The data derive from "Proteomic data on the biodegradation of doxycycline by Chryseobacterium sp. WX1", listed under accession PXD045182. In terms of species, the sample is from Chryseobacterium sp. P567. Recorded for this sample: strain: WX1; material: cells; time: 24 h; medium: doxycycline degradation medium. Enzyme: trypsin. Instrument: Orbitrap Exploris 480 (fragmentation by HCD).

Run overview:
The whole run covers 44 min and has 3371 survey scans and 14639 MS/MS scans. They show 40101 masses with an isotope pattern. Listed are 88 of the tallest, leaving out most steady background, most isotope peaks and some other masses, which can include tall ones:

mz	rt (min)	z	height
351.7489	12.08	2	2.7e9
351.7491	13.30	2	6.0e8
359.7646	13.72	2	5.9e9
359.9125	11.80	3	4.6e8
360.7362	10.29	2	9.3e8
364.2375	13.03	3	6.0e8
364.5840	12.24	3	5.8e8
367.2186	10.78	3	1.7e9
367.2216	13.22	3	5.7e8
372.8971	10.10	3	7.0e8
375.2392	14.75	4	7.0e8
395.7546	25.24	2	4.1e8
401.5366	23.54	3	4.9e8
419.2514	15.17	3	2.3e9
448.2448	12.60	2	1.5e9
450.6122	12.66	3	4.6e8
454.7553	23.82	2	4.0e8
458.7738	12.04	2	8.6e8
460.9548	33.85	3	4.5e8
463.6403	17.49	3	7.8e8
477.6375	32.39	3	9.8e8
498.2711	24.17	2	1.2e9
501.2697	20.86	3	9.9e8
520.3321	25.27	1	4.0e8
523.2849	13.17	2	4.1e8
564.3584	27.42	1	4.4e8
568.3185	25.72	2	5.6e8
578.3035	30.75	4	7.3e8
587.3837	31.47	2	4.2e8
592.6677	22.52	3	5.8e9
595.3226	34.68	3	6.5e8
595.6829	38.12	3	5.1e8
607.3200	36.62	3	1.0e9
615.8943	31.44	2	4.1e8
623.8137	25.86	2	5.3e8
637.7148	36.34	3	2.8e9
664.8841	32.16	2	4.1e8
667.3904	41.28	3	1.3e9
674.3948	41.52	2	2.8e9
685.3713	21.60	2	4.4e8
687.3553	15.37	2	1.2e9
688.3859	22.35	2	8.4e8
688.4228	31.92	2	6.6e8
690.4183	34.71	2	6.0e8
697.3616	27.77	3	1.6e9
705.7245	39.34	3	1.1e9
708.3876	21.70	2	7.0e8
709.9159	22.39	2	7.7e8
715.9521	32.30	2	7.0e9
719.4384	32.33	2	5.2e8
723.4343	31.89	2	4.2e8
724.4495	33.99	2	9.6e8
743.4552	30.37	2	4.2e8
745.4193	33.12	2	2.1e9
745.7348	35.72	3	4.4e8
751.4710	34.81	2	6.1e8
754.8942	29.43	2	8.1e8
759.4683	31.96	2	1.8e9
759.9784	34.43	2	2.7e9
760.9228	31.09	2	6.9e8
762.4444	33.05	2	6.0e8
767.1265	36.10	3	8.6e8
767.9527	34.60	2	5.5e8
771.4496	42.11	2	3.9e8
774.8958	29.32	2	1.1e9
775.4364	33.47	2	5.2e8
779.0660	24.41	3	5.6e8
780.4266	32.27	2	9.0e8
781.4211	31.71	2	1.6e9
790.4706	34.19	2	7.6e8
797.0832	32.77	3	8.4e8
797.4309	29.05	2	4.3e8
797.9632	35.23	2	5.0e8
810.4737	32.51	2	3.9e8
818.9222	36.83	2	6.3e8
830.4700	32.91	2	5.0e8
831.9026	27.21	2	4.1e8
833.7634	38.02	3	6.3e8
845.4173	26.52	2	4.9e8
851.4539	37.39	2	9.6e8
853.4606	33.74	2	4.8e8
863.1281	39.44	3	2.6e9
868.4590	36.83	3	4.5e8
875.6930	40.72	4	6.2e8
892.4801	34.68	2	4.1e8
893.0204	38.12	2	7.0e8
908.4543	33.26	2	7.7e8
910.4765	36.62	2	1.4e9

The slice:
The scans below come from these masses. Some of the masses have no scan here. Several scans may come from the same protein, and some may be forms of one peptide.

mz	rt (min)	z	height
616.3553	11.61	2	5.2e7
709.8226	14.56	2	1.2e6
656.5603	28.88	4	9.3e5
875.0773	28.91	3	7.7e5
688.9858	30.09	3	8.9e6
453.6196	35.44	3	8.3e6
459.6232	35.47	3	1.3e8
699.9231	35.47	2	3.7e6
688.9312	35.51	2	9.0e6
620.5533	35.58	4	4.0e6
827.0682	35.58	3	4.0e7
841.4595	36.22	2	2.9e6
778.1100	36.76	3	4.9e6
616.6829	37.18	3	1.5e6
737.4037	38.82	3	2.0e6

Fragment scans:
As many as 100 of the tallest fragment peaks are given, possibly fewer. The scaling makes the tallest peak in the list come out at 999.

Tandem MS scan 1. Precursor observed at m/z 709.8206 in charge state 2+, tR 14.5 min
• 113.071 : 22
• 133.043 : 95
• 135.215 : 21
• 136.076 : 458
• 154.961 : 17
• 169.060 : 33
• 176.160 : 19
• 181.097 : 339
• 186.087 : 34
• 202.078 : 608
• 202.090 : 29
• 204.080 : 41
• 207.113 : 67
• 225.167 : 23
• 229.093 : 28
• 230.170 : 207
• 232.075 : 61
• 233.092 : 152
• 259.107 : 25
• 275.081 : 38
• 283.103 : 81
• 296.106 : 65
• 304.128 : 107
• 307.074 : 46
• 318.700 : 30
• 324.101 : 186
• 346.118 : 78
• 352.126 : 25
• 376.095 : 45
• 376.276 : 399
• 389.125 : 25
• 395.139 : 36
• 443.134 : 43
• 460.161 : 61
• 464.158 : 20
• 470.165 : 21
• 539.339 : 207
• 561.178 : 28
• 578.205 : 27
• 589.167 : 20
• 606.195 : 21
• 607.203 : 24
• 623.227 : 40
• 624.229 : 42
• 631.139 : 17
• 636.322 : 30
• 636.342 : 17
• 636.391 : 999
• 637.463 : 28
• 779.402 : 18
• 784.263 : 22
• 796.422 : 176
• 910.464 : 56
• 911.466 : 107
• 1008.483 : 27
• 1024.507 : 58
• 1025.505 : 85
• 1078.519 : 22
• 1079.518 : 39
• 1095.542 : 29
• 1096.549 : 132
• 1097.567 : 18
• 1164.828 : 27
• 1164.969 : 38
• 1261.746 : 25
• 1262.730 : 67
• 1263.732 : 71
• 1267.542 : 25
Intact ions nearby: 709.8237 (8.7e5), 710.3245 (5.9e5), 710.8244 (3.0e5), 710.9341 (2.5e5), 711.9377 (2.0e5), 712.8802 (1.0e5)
Labelled peaks:
| m/z | ion |
|---|---|
| 376.276 | y1 +K[+229.1629] |
| 539.339 | y2 +Y |
| 636.391 | y3 +P |
| 796.422 | y4 +C[+57.0215] |
| 910.464 | y5 +N |
| 1024.507 | y6 +N |
| 1095.542 | y7 +A |
| 324.101 | b2 +YC[+57.0215] |
| 395.139 | b3 +A |
| 623.227 | b5 +NN |
| 779.402 | y4-NH3 |
| 1078.519 | y7-NH3 |
| 606.195 | b5-NH3 |
| 296.106 | a2 |
| 186.087 | AN internal |
| 204.080 | C[+57.0215]A-CO internal |
| 229.093 | NN internal |
| 232.075 | C[+57.0215]A internal |
| 275.081 | NC[+57.0215] internal |
| 346.118 | C[+57.0215]AN internal |
| 389.125 | NNC[+57.0215] internal |
| 460.161 | C[+57.0215]ANN internal |
| 133.043 | immonium C(cam) |
| 136.076 | immonium Y |
| 230.170 | cleaved tag |
Plausible peptides:
1. YC[+57.0215]ANNC[+57.0215]PYK[+229.1629], 0.99

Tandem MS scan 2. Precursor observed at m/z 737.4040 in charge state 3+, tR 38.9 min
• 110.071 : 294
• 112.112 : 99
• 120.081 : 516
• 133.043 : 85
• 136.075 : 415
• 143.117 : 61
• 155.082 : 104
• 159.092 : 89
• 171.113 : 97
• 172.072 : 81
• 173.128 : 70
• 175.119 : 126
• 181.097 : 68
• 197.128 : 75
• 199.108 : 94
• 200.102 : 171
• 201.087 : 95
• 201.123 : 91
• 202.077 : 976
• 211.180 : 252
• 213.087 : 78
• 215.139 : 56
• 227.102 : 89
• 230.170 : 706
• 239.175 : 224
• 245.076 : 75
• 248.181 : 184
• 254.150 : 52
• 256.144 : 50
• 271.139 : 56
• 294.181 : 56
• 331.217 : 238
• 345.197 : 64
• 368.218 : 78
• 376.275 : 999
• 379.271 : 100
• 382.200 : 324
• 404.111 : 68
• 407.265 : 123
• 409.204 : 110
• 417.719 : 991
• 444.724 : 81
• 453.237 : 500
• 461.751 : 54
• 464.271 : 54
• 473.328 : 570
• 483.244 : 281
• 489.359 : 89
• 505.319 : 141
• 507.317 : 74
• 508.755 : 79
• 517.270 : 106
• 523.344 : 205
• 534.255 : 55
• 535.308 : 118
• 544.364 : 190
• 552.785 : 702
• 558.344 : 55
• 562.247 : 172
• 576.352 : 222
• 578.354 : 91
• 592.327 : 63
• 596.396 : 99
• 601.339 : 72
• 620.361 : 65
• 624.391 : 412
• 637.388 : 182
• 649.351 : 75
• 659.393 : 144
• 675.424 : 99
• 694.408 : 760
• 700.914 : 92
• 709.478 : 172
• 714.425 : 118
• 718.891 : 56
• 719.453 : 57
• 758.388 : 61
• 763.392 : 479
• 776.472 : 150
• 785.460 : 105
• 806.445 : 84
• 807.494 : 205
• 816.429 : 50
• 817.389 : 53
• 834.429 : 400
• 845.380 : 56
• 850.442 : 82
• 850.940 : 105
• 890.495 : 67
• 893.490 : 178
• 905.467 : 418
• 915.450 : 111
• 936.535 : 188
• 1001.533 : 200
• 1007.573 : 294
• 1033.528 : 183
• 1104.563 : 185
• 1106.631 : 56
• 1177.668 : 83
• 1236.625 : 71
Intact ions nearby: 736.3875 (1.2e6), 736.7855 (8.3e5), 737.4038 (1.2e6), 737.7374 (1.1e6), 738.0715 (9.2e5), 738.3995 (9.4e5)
Labelled peaks:
| m/z | ion |
|---|---|
| 376.275 | y1 +K[+229.1629] |
| 523.344 | y2 +F |
| 637.388 | y3 +N |
| 694.408 | y4 +G |
| 807.494 | y5 +L |
| 936.535 | y6 +E |
| 1007.573 | y7 +A |
| 1106.631 | y8 +V |
| 1177.668 | y9 +A |
| 464.271 | b2 +[+229.1629]-AY |
| 535.308 | b3 +A |
| 592.327 | b4 +G |
| 649.351 | b5 +G |
| 763.392 | b6 +N |
| 834.429 | b7 +A |
| 905.467 | b8 +A |
| 1033.528 | b9 +Q |
| 1104.563 | b10 +A |
| 620.361 | y3-NH3 |
| 507.317 | a3 |
| 271.139 | AAQ internal |
| 120.081 | immonium F |
| 136.075 | immonium Y |
| 230.170 | cleaved tag |
Plausible peptides:
1. [+229.1629]-AYAGGNAAQAVAELGNFK[+229.1629], 0.99

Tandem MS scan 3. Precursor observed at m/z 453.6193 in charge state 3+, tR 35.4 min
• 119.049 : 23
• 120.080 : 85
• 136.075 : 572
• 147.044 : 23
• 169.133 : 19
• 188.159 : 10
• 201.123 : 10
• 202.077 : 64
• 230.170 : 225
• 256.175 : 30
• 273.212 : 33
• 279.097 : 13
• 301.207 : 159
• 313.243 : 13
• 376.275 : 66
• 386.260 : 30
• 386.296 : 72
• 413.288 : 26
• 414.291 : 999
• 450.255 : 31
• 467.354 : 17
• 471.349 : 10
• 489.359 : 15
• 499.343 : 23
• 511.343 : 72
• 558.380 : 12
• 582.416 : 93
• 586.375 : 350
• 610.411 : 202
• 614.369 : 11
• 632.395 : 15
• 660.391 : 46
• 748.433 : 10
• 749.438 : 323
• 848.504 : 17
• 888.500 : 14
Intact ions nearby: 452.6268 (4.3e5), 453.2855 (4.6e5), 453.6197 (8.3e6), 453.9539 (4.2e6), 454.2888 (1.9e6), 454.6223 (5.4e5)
Labelled peaks:
| m/z | ion |
|---|---|
| 376.275 | y1 +K[+229.1629] |
| 489.359 | y2 +L |
| 586.375 | y3 +D[-18.0106] |
| 749.438 | y4 +Y |
| 848.504 | y5 +V |
| 301.207 | b1 +[+229.1629]-A |
| 414.291 | b2 +L |
| 511.343 | b3 +P |
| 610.411 | b4 +V |
| 471.349 | y2-H2O |
| 273.212 | a1 |
| 386.296 | a2 |
| 582.416 | a4 |
| 136.075 | immonium Y |
| 230.170 | cleaved tag |
Plausible peptides:
1. [+229.1629]-ALPVYD[-18.0106]LK[+229.1629], 0.85

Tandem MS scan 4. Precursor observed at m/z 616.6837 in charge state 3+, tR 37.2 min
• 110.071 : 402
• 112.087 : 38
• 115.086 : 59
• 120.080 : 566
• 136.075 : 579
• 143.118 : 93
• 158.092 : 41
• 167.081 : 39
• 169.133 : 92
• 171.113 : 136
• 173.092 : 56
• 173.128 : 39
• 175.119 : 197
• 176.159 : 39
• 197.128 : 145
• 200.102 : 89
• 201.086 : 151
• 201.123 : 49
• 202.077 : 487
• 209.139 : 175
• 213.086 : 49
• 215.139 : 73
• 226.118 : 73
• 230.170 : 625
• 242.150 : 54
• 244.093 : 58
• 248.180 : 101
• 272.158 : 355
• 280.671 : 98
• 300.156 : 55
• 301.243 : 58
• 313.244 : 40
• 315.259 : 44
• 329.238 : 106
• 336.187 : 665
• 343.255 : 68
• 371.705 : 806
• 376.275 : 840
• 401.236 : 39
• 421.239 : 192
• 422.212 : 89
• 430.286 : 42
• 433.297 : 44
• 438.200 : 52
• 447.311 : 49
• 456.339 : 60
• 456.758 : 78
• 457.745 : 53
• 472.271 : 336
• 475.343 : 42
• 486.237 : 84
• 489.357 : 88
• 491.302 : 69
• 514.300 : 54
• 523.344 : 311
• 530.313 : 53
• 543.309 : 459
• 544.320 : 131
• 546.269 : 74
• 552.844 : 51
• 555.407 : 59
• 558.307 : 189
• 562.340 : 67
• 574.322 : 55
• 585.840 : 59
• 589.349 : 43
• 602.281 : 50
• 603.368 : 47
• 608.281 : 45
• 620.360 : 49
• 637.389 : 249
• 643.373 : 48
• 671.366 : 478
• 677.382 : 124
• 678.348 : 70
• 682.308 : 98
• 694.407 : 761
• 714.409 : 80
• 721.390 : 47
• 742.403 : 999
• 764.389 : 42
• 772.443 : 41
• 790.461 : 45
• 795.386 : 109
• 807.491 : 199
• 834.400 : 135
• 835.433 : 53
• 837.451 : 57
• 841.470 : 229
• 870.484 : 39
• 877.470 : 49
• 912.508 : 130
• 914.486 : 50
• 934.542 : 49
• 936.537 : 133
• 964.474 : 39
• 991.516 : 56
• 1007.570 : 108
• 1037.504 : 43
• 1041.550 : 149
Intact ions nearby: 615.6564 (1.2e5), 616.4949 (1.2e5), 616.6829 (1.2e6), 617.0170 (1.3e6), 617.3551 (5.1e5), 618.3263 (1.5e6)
Against scan 2, the neutral mass is about 362.16 Da lighter. Shared peaks include scan 2's y1, y2, y3, y4, y5, y6 and y7. Moved by the same mass: scan 2's b6 to 401.236 (b2 here), b7 to 472.271 (b3 here), b8 to 543.309 (b4 here), b9 to 671.366 (b5 here), b10 to 742.403 (b6 here).
Labelled peaks:
| m/z | ion |
|---|---|
| 376.275 | y1 +K[+229.1629] |
| 523.344 | y2 +F |
| 637.389 | y3 +N |
| 694.407 | y4 +G |
| 807.491 | y5 +L |
| 936.537 | y6 +E |
| 1007.570 | y7 +A |
| 401.236 | b2 +[+229.1629]-GN |
| 472.271 | b3 +A |
| 543.309 | b4 +A |
| 671.366 | b5 +Q |
| 742.403 | b6 +A |
| 841.470 | b7 +V |
| 912.508 | b8 +A |
| 1041.550 | b9 +E |
| 620.360 | y3-NH3 |
| 677.382 | y4-NH3 |
| 790.461 | y5-NH3 |
| 643.373 | a5 |
| 714.409 | a6 |
| 143.118 | AV-CO internal |
| 171.113 | AV internal |
| 173.092 | AE-CO internal |
| 200.102 | AQ internal |
| 201.086 | AE internal |
| 242.150 | AVA internal |
| 300.156 | VAE internal |
| 120.080 | immonium F |
| 230.170 | cleaved tag |
Plausible peptides:
1. [+229.1629]-GNAAQAVAELGNFK[+229.1629], 0.99

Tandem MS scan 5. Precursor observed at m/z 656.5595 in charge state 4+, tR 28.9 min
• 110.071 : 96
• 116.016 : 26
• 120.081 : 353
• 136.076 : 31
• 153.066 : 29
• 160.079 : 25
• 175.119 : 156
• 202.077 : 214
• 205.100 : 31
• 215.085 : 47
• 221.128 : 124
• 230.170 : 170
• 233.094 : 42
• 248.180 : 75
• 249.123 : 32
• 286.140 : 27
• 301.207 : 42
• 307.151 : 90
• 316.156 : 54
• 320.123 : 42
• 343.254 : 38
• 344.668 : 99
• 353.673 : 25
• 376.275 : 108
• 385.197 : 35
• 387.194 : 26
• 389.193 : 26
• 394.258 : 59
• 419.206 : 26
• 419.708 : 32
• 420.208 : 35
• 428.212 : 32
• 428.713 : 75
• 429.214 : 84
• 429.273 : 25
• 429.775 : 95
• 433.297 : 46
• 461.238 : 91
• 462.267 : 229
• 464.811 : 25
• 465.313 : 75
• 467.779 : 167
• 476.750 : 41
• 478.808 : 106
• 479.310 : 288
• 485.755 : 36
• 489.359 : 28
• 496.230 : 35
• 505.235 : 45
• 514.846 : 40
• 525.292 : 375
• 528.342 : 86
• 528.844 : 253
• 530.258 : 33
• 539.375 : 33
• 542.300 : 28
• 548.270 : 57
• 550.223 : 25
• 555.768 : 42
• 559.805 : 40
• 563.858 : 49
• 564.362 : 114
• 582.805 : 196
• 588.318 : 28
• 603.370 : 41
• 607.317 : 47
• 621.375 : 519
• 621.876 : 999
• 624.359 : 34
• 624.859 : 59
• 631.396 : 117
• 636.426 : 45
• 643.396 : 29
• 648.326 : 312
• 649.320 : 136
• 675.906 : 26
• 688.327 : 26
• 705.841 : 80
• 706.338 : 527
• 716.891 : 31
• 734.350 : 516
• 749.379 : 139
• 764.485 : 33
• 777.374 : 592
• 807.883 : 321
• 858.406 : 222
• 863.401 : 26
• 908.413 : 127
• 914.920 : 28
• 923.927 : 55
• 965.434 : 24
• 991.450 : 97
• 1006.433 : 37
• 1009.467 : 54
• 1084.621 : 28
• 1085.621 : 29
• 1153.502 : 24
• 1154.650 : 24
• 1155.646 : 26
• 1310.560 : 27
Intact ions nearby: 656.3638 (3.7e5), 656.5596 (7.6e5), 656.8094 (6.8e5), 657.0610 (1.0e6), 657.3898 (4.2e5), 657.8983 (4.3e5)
Labelled peaks:
| m/z | ion |
|---|---|
| 175.119 | y1 +R |
| 462.267 | y4 +SSI |
| 467.779 | y6²⁺ +K[+229.1629]D |
| 525.292 | y7²⁺ +D |
| 582.805 | y8²⁺ +N[+0.9840] |
| 648.326 | y9²⁺ +M |
| 705.841 | y10²⁺ +D |
| 734.350 | y11²⁺ +G |
| 807.883 | y12²⁺ +F |
| 858.406 | y13²⁺ +T |
| 923.927 | y14²⁺ +M |
| 301.207 | b1 +[+229.1629]-A |
| 461.238 | b2 +C[+57.0215] |
| 548.270 | b3 +S |
| 649.320 | b4 +T |
| 706.338 | b5 +G |
| 777.374 | b6 +A |
| 908.413 | b7 +M |
| 1009.467 | b8 +T |
| 914.920 | y14-H2O²⁺ |
| 1153.502 | y19-NH3²⁺ |
| 530.258 | b3-H2O |
| 688.327 | b5-H2O |
| 991.450 | b8-H2O |
| 1310.560 | b11-H2O |
| 749.379 | a6 |
| 205.100 | MT-CO internal |
| 215.085 | MT-H2O internal |
| 221.128 | TF-CO internal |
| 233.094 | MT internal |
| 249.123 | TF internal |
| 320.123 | FGD internal |
| 588.318 | N[+0.9840]DK[+229.1629] internal |
| 120.081 | immonium F |
| 230.170 | cleaved tag |
Plausible peptides:
1. [+229.1629]-AC[+57.0215]STGAMTFGDMN[+0.9840]DK[+229.1629]DSSIR, 0.99

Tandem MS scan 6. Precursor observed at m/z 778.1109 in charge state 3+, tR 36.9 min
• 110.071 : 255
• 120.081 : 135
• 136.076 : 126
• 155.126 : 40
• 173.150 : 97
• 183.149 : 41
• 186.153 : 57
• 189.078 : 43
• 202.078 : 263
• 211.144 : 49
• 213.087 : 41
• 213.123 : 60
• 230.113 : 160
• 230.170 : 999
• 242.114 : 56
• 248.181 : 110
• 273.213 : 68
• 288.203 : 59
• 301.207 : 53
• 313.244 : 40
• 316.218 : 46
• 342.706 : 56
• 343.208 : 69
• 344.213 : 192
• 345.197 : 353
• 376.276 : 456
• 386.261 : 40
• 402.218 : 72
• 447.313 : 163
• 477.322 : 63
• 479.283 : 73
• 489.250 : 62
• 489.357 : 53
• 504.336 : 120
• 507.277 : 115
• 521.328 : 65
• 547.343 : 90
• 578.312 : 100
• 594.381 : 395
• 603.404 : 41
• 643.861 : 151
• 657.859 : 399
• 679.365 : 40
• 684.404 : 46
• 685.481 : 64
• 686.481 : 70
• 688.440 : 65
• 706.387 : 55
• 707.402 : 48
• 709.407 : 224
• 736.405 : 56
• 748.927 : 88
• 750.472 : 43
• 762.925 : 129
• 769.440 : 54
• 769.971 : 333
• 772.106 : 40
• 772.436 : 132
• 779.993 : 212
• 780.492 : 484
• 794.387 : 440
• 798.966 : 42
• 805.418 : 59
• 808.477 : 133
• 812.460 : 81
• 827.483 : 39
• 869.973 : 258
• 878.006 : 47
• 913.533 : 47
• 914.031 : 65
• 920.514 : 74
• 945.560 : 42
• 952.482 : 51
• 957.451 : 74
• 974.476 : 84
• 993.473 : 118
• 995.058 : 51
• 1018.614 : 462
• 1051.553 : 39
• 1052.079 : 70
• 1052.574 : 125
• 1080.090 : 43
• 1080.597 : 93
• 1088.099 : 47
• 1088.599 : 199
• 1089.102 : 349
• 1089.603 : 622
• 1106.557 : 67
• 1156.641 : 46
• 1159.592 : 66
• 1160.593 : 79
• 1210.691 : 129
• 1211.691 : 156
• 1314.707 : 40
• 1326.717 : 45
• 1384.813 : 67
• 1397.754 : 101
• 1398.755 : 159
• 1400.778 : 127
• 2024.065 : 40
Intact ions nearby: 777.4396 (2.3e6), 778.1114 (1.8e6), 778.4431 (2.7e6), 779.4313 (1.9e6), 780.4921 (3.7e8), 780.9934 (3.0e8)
Labelled peaks:
| m/z | ion |
|---|---|
| 376.276 | y1 +K[+229.1629] |
| 447.313 | y2 +A |
| 594.381 | y3 +F |
| 709.407 | y4 +D |
| 808.477 | y5 +V |
| 1018.614 | y7 +PL |
| 688.440 | y8²⁺ +K[+229.1629] |
| 769.971 | y9²⁺ +Y |
| 827.483 | y10²⁺ +D |
| 878.006 | y11²⁺ +T |
| 913.533 | y12²⁺ +A |
| 995.058 | y13²⁺ +Y |
| 344.213 | b1 +[+229.1629]-N |
| 507.277 | b2 +Y |
| 578.312 | b3 +A |
| 679.365 | b4 +T |
| 794.387 | b5 +D |
| 957.451 | b6 +Y |
| 1314.707 | b7 +K[+229.1629] |
| 657.859 | b7²⁺ |
| 706.387 | b8²⁺ +P |
| 762.925 | b9²⁺ +L |
| 812.460 | b10²⁺ +V |
| 869.973 | b11²⁺ +D |
| 316.218 | a1 |
| 479.283 | a2 |
| 772.106 | precursor-H2O³⁺ |
| 772.436 | precursor-NH3³⁺ |
| 120.081 | immonium F |
| 136.076 | immonium Y |
| 230.170 | cleaved tag |
| 914.031 | y12²⁺ iso1 |
Plausible peptides:
1. [+229.1629]-NYATDYK[+229.1629]PLVDFAK[+229.1629], 0.99

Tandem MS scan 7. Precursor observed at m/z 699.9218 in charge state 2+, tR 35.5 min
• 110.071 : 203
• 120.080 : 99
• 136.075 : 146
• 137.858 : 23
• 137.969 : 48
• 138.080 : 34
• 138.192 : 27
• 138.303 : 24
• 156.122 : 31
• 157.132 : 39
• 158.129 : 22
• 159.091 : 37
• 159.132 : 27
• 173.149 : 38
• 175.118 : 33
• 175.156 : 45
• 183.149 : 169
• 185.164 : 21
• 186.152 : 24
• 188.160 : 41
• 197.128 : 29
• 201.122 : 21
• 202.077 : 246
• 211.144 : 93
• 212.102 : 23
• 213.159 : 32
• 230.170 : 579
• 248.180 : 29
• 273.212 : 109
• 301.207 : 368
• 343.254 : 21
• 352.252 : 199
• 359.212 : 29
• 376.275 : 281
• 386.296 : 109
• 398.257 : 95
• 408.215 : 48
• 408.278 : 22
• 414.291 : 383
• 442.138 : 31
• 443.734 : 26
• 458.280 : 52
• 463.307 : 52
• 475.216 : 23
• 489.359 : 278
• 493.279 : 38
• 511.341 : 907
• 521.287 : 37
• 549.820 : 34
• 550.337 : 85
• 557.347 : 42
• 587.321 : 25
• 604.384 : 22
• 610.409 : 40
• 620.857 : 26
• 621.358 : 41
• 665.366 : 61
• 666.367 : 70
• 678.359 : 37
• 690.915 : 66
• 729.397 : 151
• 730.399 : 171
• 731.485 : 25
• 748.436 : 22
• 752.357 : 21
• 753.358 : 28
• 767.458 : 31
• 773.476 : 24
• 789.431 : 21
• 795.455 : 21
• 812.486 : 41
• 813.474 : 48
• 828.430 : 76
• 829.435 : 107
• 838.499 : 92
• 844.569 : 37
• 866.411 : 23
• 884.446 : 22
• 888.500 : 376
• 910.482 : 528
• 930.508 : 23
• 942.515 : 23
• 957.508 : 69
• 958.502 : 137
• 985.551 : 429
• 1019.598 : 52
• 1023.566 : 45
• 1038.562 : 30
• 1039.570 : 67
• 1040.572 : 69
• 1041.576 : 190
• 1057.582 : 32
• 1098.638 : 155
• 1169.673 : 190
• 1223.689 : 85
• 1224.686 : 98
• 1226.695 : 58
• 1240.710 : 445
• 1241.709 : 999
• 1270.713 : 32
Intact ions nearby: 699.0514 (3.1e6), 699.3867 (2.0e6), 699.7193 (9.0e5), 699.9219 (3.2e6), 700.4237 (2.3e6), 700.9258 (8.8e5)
Against scan 3, the neutral mass is about 39.99 Da heavier. The peaks in common include that scan's b1, b2, b3, b4, y1 and y2. Moved by the same mass: scan 3's y4 to 789.431, y5 to 888.500.
Labelled peaks:
| m/z | ion |
|---|---|
| 376.275 | y1 +K[+229.1629] |
| 489.359 | y2 +L |
| 789.431 | y4 +YD[+21.9819] |
| 888.500 | y5 +V |
| 985.551 | y6 +P |
| 493.279 | y6²⁺ |
| 1098.638 | y7 +L |
| 549.820 | y7²⁺ |
| 301.207 | b1 +[+229.1629]-A |
| 414.291 | b2 +L |
| 511.341 | b3 +P |
| 610.409 | b4 +V |
| 773.476 | b5 +Y |
| 910.482 | b6 +D[+21.9819] |
| 1023.566 | b7 +L |
| 273.212 | a1 |
| 386.296 | a2 |
| 690.915 | precursor-H2O²⁺ |
| 136.075 | immonium Y |
| 230.170 | cleaved tag |
Plausible peptides:
1. [+229.1629]-ALPVYDLK[+229.1629] + a sodium ion in place of a proton (+21.982 Da) (site open), 0.90

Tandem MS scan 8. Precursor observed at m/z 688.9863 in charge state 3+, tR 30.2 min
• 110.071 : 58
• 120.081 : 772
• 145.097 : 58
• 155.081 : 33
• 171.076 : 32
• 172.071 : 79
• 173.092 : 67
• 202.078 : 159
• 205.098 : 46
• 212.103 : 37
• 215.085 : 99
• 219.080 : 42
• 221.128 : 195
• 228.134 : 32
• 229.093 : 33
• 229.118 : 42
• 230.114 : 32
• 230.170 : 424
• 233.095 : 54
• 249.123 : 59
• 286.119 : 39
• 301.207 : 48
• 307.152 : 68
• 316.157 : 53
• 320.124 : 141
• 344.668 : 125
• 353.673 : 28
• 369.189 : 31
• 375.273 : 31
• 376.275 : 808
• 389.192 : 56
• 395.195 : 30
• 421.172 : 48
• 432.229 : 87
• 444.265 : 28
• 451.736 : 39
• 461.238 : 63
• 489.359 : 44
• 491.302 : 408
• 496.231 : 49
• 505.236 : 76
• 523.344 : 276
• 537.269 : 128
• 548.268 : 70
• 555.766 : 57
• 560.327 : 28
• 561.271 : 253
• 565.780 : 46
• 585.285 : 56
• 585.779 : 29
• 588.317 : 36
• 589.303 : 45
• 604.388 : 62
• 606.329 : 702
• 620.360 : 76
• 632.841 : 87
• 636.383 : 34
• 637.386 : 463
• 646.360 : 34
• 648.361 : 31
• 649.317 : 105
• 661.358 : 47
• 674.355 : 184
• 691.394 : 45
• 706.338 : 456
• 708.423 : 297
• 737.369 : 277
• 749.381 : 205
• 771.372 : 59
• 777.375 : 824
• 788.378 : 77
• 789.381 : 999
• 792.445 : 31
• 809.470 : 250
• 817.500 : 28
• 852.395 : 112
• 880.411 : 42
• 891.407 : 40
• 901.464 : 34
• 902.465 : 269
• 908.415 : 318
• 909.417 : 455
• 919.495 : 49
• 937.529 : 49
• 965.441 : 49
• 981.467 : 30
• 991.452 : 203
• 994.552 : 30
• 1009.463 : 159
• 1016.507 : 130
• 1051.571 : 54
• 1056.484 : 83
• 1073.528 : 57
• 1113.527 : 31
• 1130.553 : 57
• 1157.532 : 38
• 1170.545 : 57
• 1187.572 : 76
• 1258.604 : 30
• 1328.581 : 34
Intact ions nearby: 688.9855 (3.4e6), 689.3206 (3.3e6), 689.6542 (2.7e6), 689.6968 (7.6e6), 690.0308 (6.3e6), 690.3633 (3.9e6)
Relative to scan 5, the neutral mass is about 558.27 Da lighter. Recurring here: scan 5's b1, b2, b3, b4, b5, b6, b7 and b8. Moved by the same mass, divided by the ion's charge: that scan's y9²⁺ to 369.189 (y4²⁺ here).
Labelled peaks:
| m/z | ion |
|---|---|
| 376.275 | y1 +K[+229.1629] |
| 491.302 | y2 +D |
| 606.329 | y3 +N[+0.9840] |
| 737.369 | y4 +M |
| 369.189 | y4²⁺ |
| 852.395 | y5 +D |
| 909.417 | y6 +G |
| 1056.484 | y7 +F |
| 1157.532 | y8 +T |
| 301.207 | b1 +[+229.1629]-A |
| 461.238 | b2 +C[+57.0215] |
| 548.268 | b3 +S |
| 649.317 | b4 +T |
| 706.338 | b5 +G |
| 777.375 | b6 +A |
| 908.415 | b7 +M |
| 1009.463 | b8 +T |
| 1328.581 | b11 +FGD |
| 588.317 | y3-H2O |
| 589.303 | y3-NH3 |
| 891.407 | y6-H2O |
| 991.452 | b8-H2O |
| 749.381 | a6 |
| 981.467 | a8 |
| 205.098 | FG internal |
| 212.103 | TGA-H2O internal |
| 215.085 | MT-H2O internal |
| 221.128 | TF-CO internal |
| 230.114 | TGA internal |
| 233.095 | MT internal |
| 249.123 | TF internal |
| 320.124 | FGD internal |
| 421.172 | TFGD internal |
| 120.081 | immonium F |
| 230.170 | cleaved tag |
Plausible peptides:
1. [+229.1629]-AC[+57.0215]STGAMTFGDMN[+0.9840]DK[+229.1629], 0.99

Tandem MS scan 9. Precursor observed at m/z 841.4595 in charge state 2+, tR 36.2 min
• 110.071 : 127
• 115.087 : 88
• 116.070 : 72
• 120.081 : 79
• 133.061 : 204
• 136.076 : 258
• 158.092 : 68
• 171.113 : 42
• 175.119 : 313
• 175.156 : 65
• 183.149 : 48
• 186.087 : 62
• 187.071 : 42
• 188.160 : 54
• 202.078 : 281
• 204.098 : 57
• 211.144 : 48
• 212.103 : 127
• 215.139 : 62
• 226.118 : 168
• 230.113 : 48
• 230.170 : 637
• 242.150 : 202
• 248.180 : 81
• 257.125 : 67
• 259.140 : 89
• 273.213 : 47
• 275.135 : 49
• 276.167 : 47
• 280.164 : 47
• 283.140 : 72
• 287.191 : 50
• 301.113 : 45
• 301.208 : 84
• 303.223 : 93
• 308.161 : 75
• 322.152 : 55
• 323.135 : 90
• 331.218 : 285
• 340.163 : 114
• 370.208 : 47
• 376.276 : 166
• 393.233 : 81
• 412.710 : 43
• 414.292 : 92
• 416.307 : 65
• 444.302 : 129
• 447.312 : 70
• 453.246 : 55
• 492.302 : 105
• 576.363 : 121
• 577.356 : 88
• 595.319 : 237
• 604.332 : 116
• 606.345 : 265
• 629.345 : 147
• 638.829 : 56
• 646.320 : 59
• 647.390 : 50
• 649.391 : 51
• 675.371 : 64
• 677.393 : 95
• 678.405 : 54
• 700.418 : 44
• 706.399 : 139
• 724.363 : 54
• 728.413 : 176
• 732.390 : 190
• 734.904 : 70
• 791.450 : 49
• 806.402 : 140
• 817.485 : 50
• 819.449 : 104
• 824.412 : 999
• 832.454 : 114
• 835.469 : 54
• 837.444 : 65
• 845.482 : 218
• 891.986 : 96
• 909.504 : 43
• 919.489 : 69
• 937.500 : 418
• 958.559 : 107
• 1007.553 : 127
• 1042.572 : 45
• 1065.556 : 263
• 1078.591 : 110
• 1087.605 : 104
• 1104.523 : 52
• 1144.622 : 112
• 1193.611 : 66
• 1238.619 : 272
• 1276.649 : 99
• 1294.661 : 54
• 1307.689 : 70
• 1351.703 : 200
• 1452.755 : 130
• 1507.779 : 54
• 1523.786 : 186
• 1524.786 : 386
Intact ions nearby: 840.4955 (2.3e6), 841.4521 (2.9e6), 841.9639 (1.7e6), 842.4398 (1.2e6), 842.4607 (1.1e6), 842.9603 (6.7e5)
Labelled peaks:
| m/z | ion |
|---|---|
| 175.119 | y1 +R |
| 276.167 | y2 +T |
| 595.319 | y5 +GYV |
| 724.363 | y6 +E |
| 837.444 | y7 +I |
| 1007.553 | y9 +GI |
| 1078.591 | y10 +A |
| 1238.619 | y11 +C[+57.0215] |
| 1351.703 | y12 +I |
| 331.218 | b1 +[+229.1629]-T |
| 444.302 | b2 +I |
| 604.332 | b3 +C[+57.0215] |
| 675.371 | b4 +A |
| 732.390 | b5 +G |
| 845.482 | b6 +I |
| 958.559 | b7 +I |
| 1087.605 | b8 +E |
| 1144.622 | b9 +G |
| 1307.689 | b10 +Y |
| 158.092 | y1-NH3 |
| 259.140 | y2-NH3 |
| 303.223 | a1 |
| 416.307 | a2 |
| 817.485 | a6 |
| 832.454 | precursor-H2O²⁺ |
| 242.150 | AGI internal |
| 136.076 | immonium Y |
| 230.170 | cleaved tag |
Plausible peptides:
1. [+229.1629]-TIC[+57.0215]AGIIEGYVTR, 0.99

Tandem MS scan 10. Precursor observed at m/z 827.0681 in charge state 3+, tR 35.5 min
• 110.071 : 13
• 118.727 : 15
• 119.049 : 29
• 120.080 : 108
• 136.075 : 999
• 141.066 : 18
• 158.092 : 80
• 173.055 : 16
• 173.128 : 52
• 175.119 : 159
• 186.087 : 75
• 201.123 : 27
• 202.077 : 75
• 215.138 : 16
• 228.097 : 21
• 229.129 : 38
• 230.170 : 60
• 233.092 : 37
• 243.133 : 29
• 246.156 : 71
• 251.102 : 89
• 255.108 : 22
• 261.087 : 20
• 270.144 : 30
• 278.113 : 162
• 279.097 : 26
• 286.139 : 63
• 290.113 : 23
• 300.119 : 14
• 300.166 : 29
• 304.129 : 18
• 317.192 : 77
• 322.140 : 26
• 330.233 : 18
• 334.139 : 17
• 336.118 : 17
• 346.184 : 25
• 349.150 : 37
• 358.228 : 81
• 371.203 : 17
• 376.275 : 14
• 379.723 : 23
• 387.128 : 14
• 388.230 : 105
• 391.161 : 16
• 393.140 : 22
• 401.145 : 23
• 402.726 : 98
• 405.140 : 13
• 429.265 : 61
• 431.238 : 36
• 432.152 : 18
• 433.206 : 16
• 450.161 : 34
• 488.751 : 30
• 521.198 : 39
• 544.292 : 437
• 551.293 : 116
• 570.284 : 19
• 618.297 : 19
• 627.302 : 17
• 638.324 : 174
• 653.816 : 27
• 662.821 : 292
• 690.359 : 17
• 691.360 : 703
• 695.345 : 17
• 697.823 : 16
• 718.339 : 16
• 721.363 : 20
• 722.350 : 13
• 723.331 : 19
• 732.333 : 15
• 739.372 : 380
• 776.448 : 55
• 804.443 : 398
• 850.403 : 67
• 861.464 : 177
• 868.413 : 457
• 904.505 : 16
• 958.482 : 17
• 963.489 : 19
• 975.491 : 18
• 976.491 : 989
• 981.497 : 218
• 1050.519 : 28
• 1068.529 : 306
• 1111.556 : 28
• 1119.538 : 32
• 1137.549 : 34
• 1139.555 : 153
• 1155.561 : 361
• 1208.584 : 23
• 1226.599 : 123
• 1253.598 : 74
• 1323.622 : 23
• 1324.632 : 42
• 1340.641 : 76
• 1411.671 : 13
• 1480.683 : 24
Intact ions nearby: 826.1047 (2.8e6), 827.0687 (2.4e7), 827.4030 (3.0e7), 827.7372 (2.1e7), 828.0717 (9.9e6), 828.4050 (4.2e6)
Labelled peaks:
| m/z | ion |
|---|---|
| 175.119 | y1 +R |
| 246.156 | y2 +A |
| 317.192 | y3 +A |
| 388.230 | y4 +A |
| 551.293 | y5 +Y |
| 638.324 | y6 +S |
| 739.372 | y7 +T |
| 868.413 | y8 +E |
| 981.497 | y9 +L |
| 1068.529 | y10 +S |
| 1155.561 | y11 +S |
| 1226.599 | y12 +A |
| 1340.641 | y13 +N |
| 358.228 | b1 +[+229.1629]-Q |
| 429.265 | b2 +A |
| 544.292 | b3 +D |
| 691.360 | b4 +F |
| 804.443 | b5 +L |
| 861.464 | b6 +G |
| 976.491 | b7 +D |
| 1139.555 | b8 +Y |
| 1253.598 | b9 +N |
| 1324.632 | b10 +A |
| 1411.671 | b11 +S |
| 158.092 | y1-NH3 |
| 229.129 | y2-NH3 |
| 300.166 | y3-NH3 |
| 371.203 | y4-NH3 |
| 721.363 | y7-H2O |
| 722.350 | y7-NH3 |
| 850.403 | y8-H2O |
| 963.489 | y9-H2O |
| 1050.519 | y10-H2O |
| 1137.549 | y11-H2O |
| 1208.584 | y12-H2O |
| 1323.622 | y13-NH3 |
| 958.482 | b7-H2O |
| 1480.683 | b12-H2O |
| 330.233 | a1 |
| 776.448 | a5 |
| 1111.556 | a8 |
| 173.055 | GD internal |
| 173.128 | SL-CO internal |
| 186.087 | NA internal |
| 201.123 | SL internal |
| 215.138 | LE-CO internal |
| 233.092 | SY-H2O internal |
| 243.133 | LE internal |
| 251.102 | SY internal |
| 278.113 | YN internal |
| 279.097 | DY internal |
| 286.139 | LGD internal |
| 304.129 | SYA-H2O internal |
| 322.140 | SYA internal |
| 334.139 | ADF internal |
| 336.118 | GDY internal |
| 349.150 | YNA internal |
| 393.140 | DYN internal |
| 433.206 | DFLG internal |
| 450.161 | GDYN internal |
| 120.080 | immonium F |
| 136.075 | immonium Y |
| 230.170 | cleaved tag |
Plausible peptides:
1. [+229.1629]-QADFLGDYNASSLETSYAAAR, 0.99

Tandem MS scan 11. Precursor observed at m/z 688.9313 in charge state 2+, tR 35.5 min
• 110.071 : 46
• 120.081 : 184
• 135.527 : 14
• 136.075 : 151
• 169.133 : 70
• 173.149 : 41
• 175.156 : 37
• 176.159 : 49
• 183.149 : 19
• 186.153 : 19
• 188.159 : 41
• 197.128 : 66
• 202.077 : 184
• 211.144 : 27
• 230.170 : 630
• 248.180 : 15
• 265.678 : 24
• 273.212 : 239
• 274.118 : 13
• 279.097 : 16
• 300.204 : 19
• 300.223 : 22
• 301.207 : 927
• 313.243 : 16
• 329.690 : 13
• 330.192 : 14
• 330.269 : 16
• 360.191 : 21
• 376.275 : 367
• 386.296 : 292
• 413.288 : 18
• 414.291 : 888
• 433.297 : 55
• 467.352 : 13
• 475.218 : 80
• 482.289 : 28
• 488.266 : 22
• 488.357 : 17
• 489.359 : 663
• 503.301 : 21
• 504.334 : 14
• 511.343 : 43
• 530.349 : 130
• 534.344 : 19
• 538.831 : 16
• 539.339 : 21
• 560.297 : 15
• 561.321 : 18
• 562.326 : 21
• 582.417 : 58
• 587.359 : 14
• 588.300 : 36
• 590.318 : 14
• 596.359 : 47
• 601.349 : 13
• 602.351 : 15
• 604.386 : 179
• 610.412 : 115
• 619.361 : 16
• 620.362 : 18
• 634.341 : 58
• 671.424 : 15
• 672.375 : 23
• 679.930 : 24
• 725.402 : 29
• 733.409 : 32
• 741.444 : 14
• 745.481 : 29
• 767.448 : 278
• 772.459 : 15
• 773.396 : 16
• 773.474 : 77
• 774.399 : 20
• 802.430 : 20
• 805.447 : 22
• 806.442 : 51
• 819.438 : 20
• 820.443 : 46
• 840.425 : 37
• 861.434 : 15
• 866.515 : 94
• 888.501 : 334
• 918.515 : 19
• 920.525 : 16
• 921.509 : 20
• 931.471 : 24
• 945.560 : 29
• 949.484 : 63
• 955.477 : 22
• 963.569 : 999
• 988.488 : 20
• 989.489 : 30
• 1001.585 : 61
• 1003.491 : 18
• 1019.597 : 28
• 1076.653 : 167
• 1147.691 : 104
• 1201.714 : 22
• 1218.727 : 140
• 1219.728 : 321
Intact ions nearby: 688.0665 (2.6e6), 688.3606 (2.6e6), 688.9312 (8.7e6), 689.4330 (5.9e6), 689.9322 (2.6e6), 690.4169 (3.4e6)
Relative to scan 3, the neutral mass is about 18.01 Da heavier. The peaks in common include that scan's b1, b2, b3, b4, y1 and y2. Shifted by that mass: that scan's y3 to 604.386, y4 to 767.448, y5 to 866.515.
Labelled peaks:
| m/z | ion |
|---|---|
| 376.275 | y1 +K[+229.1629] |
| 489.359 | y2 +L |
| 604.386 | y3 +D |
| 767.448 | y4 +Y |
| 866.515 | y5 +V |
| 963.569 | y6 +P |
| 482.289 | y6²⁺ |
| 1076.653 | y7 +L |
| 538.831 | y7²⁺ |
| 301.207 | b1 +[+229.1629]-A |
| 414.291 | b2 +L |
| 511.343 | b3 +P |
| 610.412 | b4 +V |
| 773.474 | b5 +Y |
| 888.501 | b6 +D |
| 1001.585 | b7 +L |
| 587.359 | y3-NH3 |
| 945.560 | y6-H2O |
| 273.212 | a1 |
| 386.296 | a2 |
| 582.417 | a4 |
| 745.481 | a5 |
| 679.930 | precursor-H2O²⁺ |
| 169.133 | PV-CO internal |
| 183.149 | LP-CO internal |
| 197.128 | PV internal |
| 211.144 | LP internal |
| 279.097 | YD internal |
| 360.191 | PVY internal |
| 475.218 | PVYD internal |
| 588.300 | PVYDL internal |
| 136.075 | immonium Y |
| 230.170 | cleaved tag |
Plausible peptides:
1. [+229.1629]-ALPVYDLK[+229.1629], 0.99
Probable co-eluting peptide: [+229.1629]-SGNLGDASGFSFYPGK[+229.1629], 3+, precursor 688.02. Ions: y2 433.297, b3 488.266, y3 530.349, b4 601.349, b6 773.396, b8 931.471, b9 988.488

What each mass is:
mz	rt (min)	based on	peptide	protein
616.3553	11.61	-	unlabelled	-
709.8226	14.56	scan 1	YC[+57.0215]ANNC[+57.0215]PYK[+229.1629]	4Fe-4S dicluster domain-containing protein (A0A411DRM4)
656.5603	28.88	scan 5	[+229.1629]-AC[+57.0215]STGAMTFGDMN[+0.9840]DK[+229.1629]DSSIR	4Fe-4S dicluster domain-containing protein (A0A411DRM4)
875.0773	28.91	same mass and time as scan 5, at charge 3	[+229.1629]-AC[+57.0215]STGAMTFGDMN[+0.9840]DK[+229.1629]DSSIR	4Fe-4S dicluster domain-containing protein (A0A411DRM4)
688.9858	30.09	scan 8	[+229.1629]-AC[+57.0215]STGAMTFGDMN[+0.9840]DK[+229.1629]	4Fe-4S dicluster domain-containing protein (A0A411DRM4)
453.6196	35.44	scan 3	[+229.1629]-ALPVYD[-18.0106]LK[+229.1629]	4Fe-4S dicluster domain-containing protein (A0A411DRM4)
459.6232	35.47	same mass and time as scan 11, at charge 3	[+229.1629]-ALPVYDLK[+229.1629]	4Fe-4S dicluster domain-containing protein (A0A411DRM4)
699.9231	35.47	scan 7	[+229.1629]-ALPVYDLK[+229.1629] with a sodium ion in place of a proton (+21.982 Da) (unlocalised)	4Fe-4S dicluster domain-containing protein (A0A411DRM4)
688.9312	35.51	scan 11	[+229.1629]-ALPVYDLK[+229.1629]	4Fe-4S dicluster domain-containing protein (A0A411DRM4)
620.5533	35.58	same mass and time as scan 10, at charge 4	[+229.1629]-QADFLGDYNASSLETSYAAAR	4Fe-4S dicluster domain-containing protein (A0A411DRM4)
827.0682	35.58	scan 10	[+229.1629]-QADFLGDYNASSLETSYAAAR	4Fe-4S dicluster domain-containing protein (A0A411DRM4)
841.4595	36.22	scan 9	[+229.1629]-TIC[+57.0215]AGIIEGYVTR	Stage II sporulation protein M (A0A411DNF8)
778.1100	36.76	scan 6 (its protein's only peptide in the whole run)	[+229.1629]-NYATDYK[+229.1629]PLVDFAK[+229.1629]	Iron-regulated protein (A0A411DLT8) (rests on one peptide)
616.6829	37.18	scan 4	[+229.1629]-GNAAQAVAELGNFK[+229.1629]	4Fe-4S dicluster domain-containing protein (A0A411DRM4)
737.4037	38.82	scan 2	[+229.1629]-AYAGGNAAQAVAELGNFK[+229.1629]	4Fe-4S dicluster domain-containing protein (A0A411DRM4)

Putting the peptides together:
- Scans 1, 2, 3, 4, 5, 7, 8, 10 and 11: 7 peptides of 4Fe-4S dicluster domain-containing protein (EU348_18225, A0A411DRM4, Chryseobacterium indologenes). These scans cover residues 232-239, 248-268, 526-543, 884-892 and 968-987 of its 1020 residues.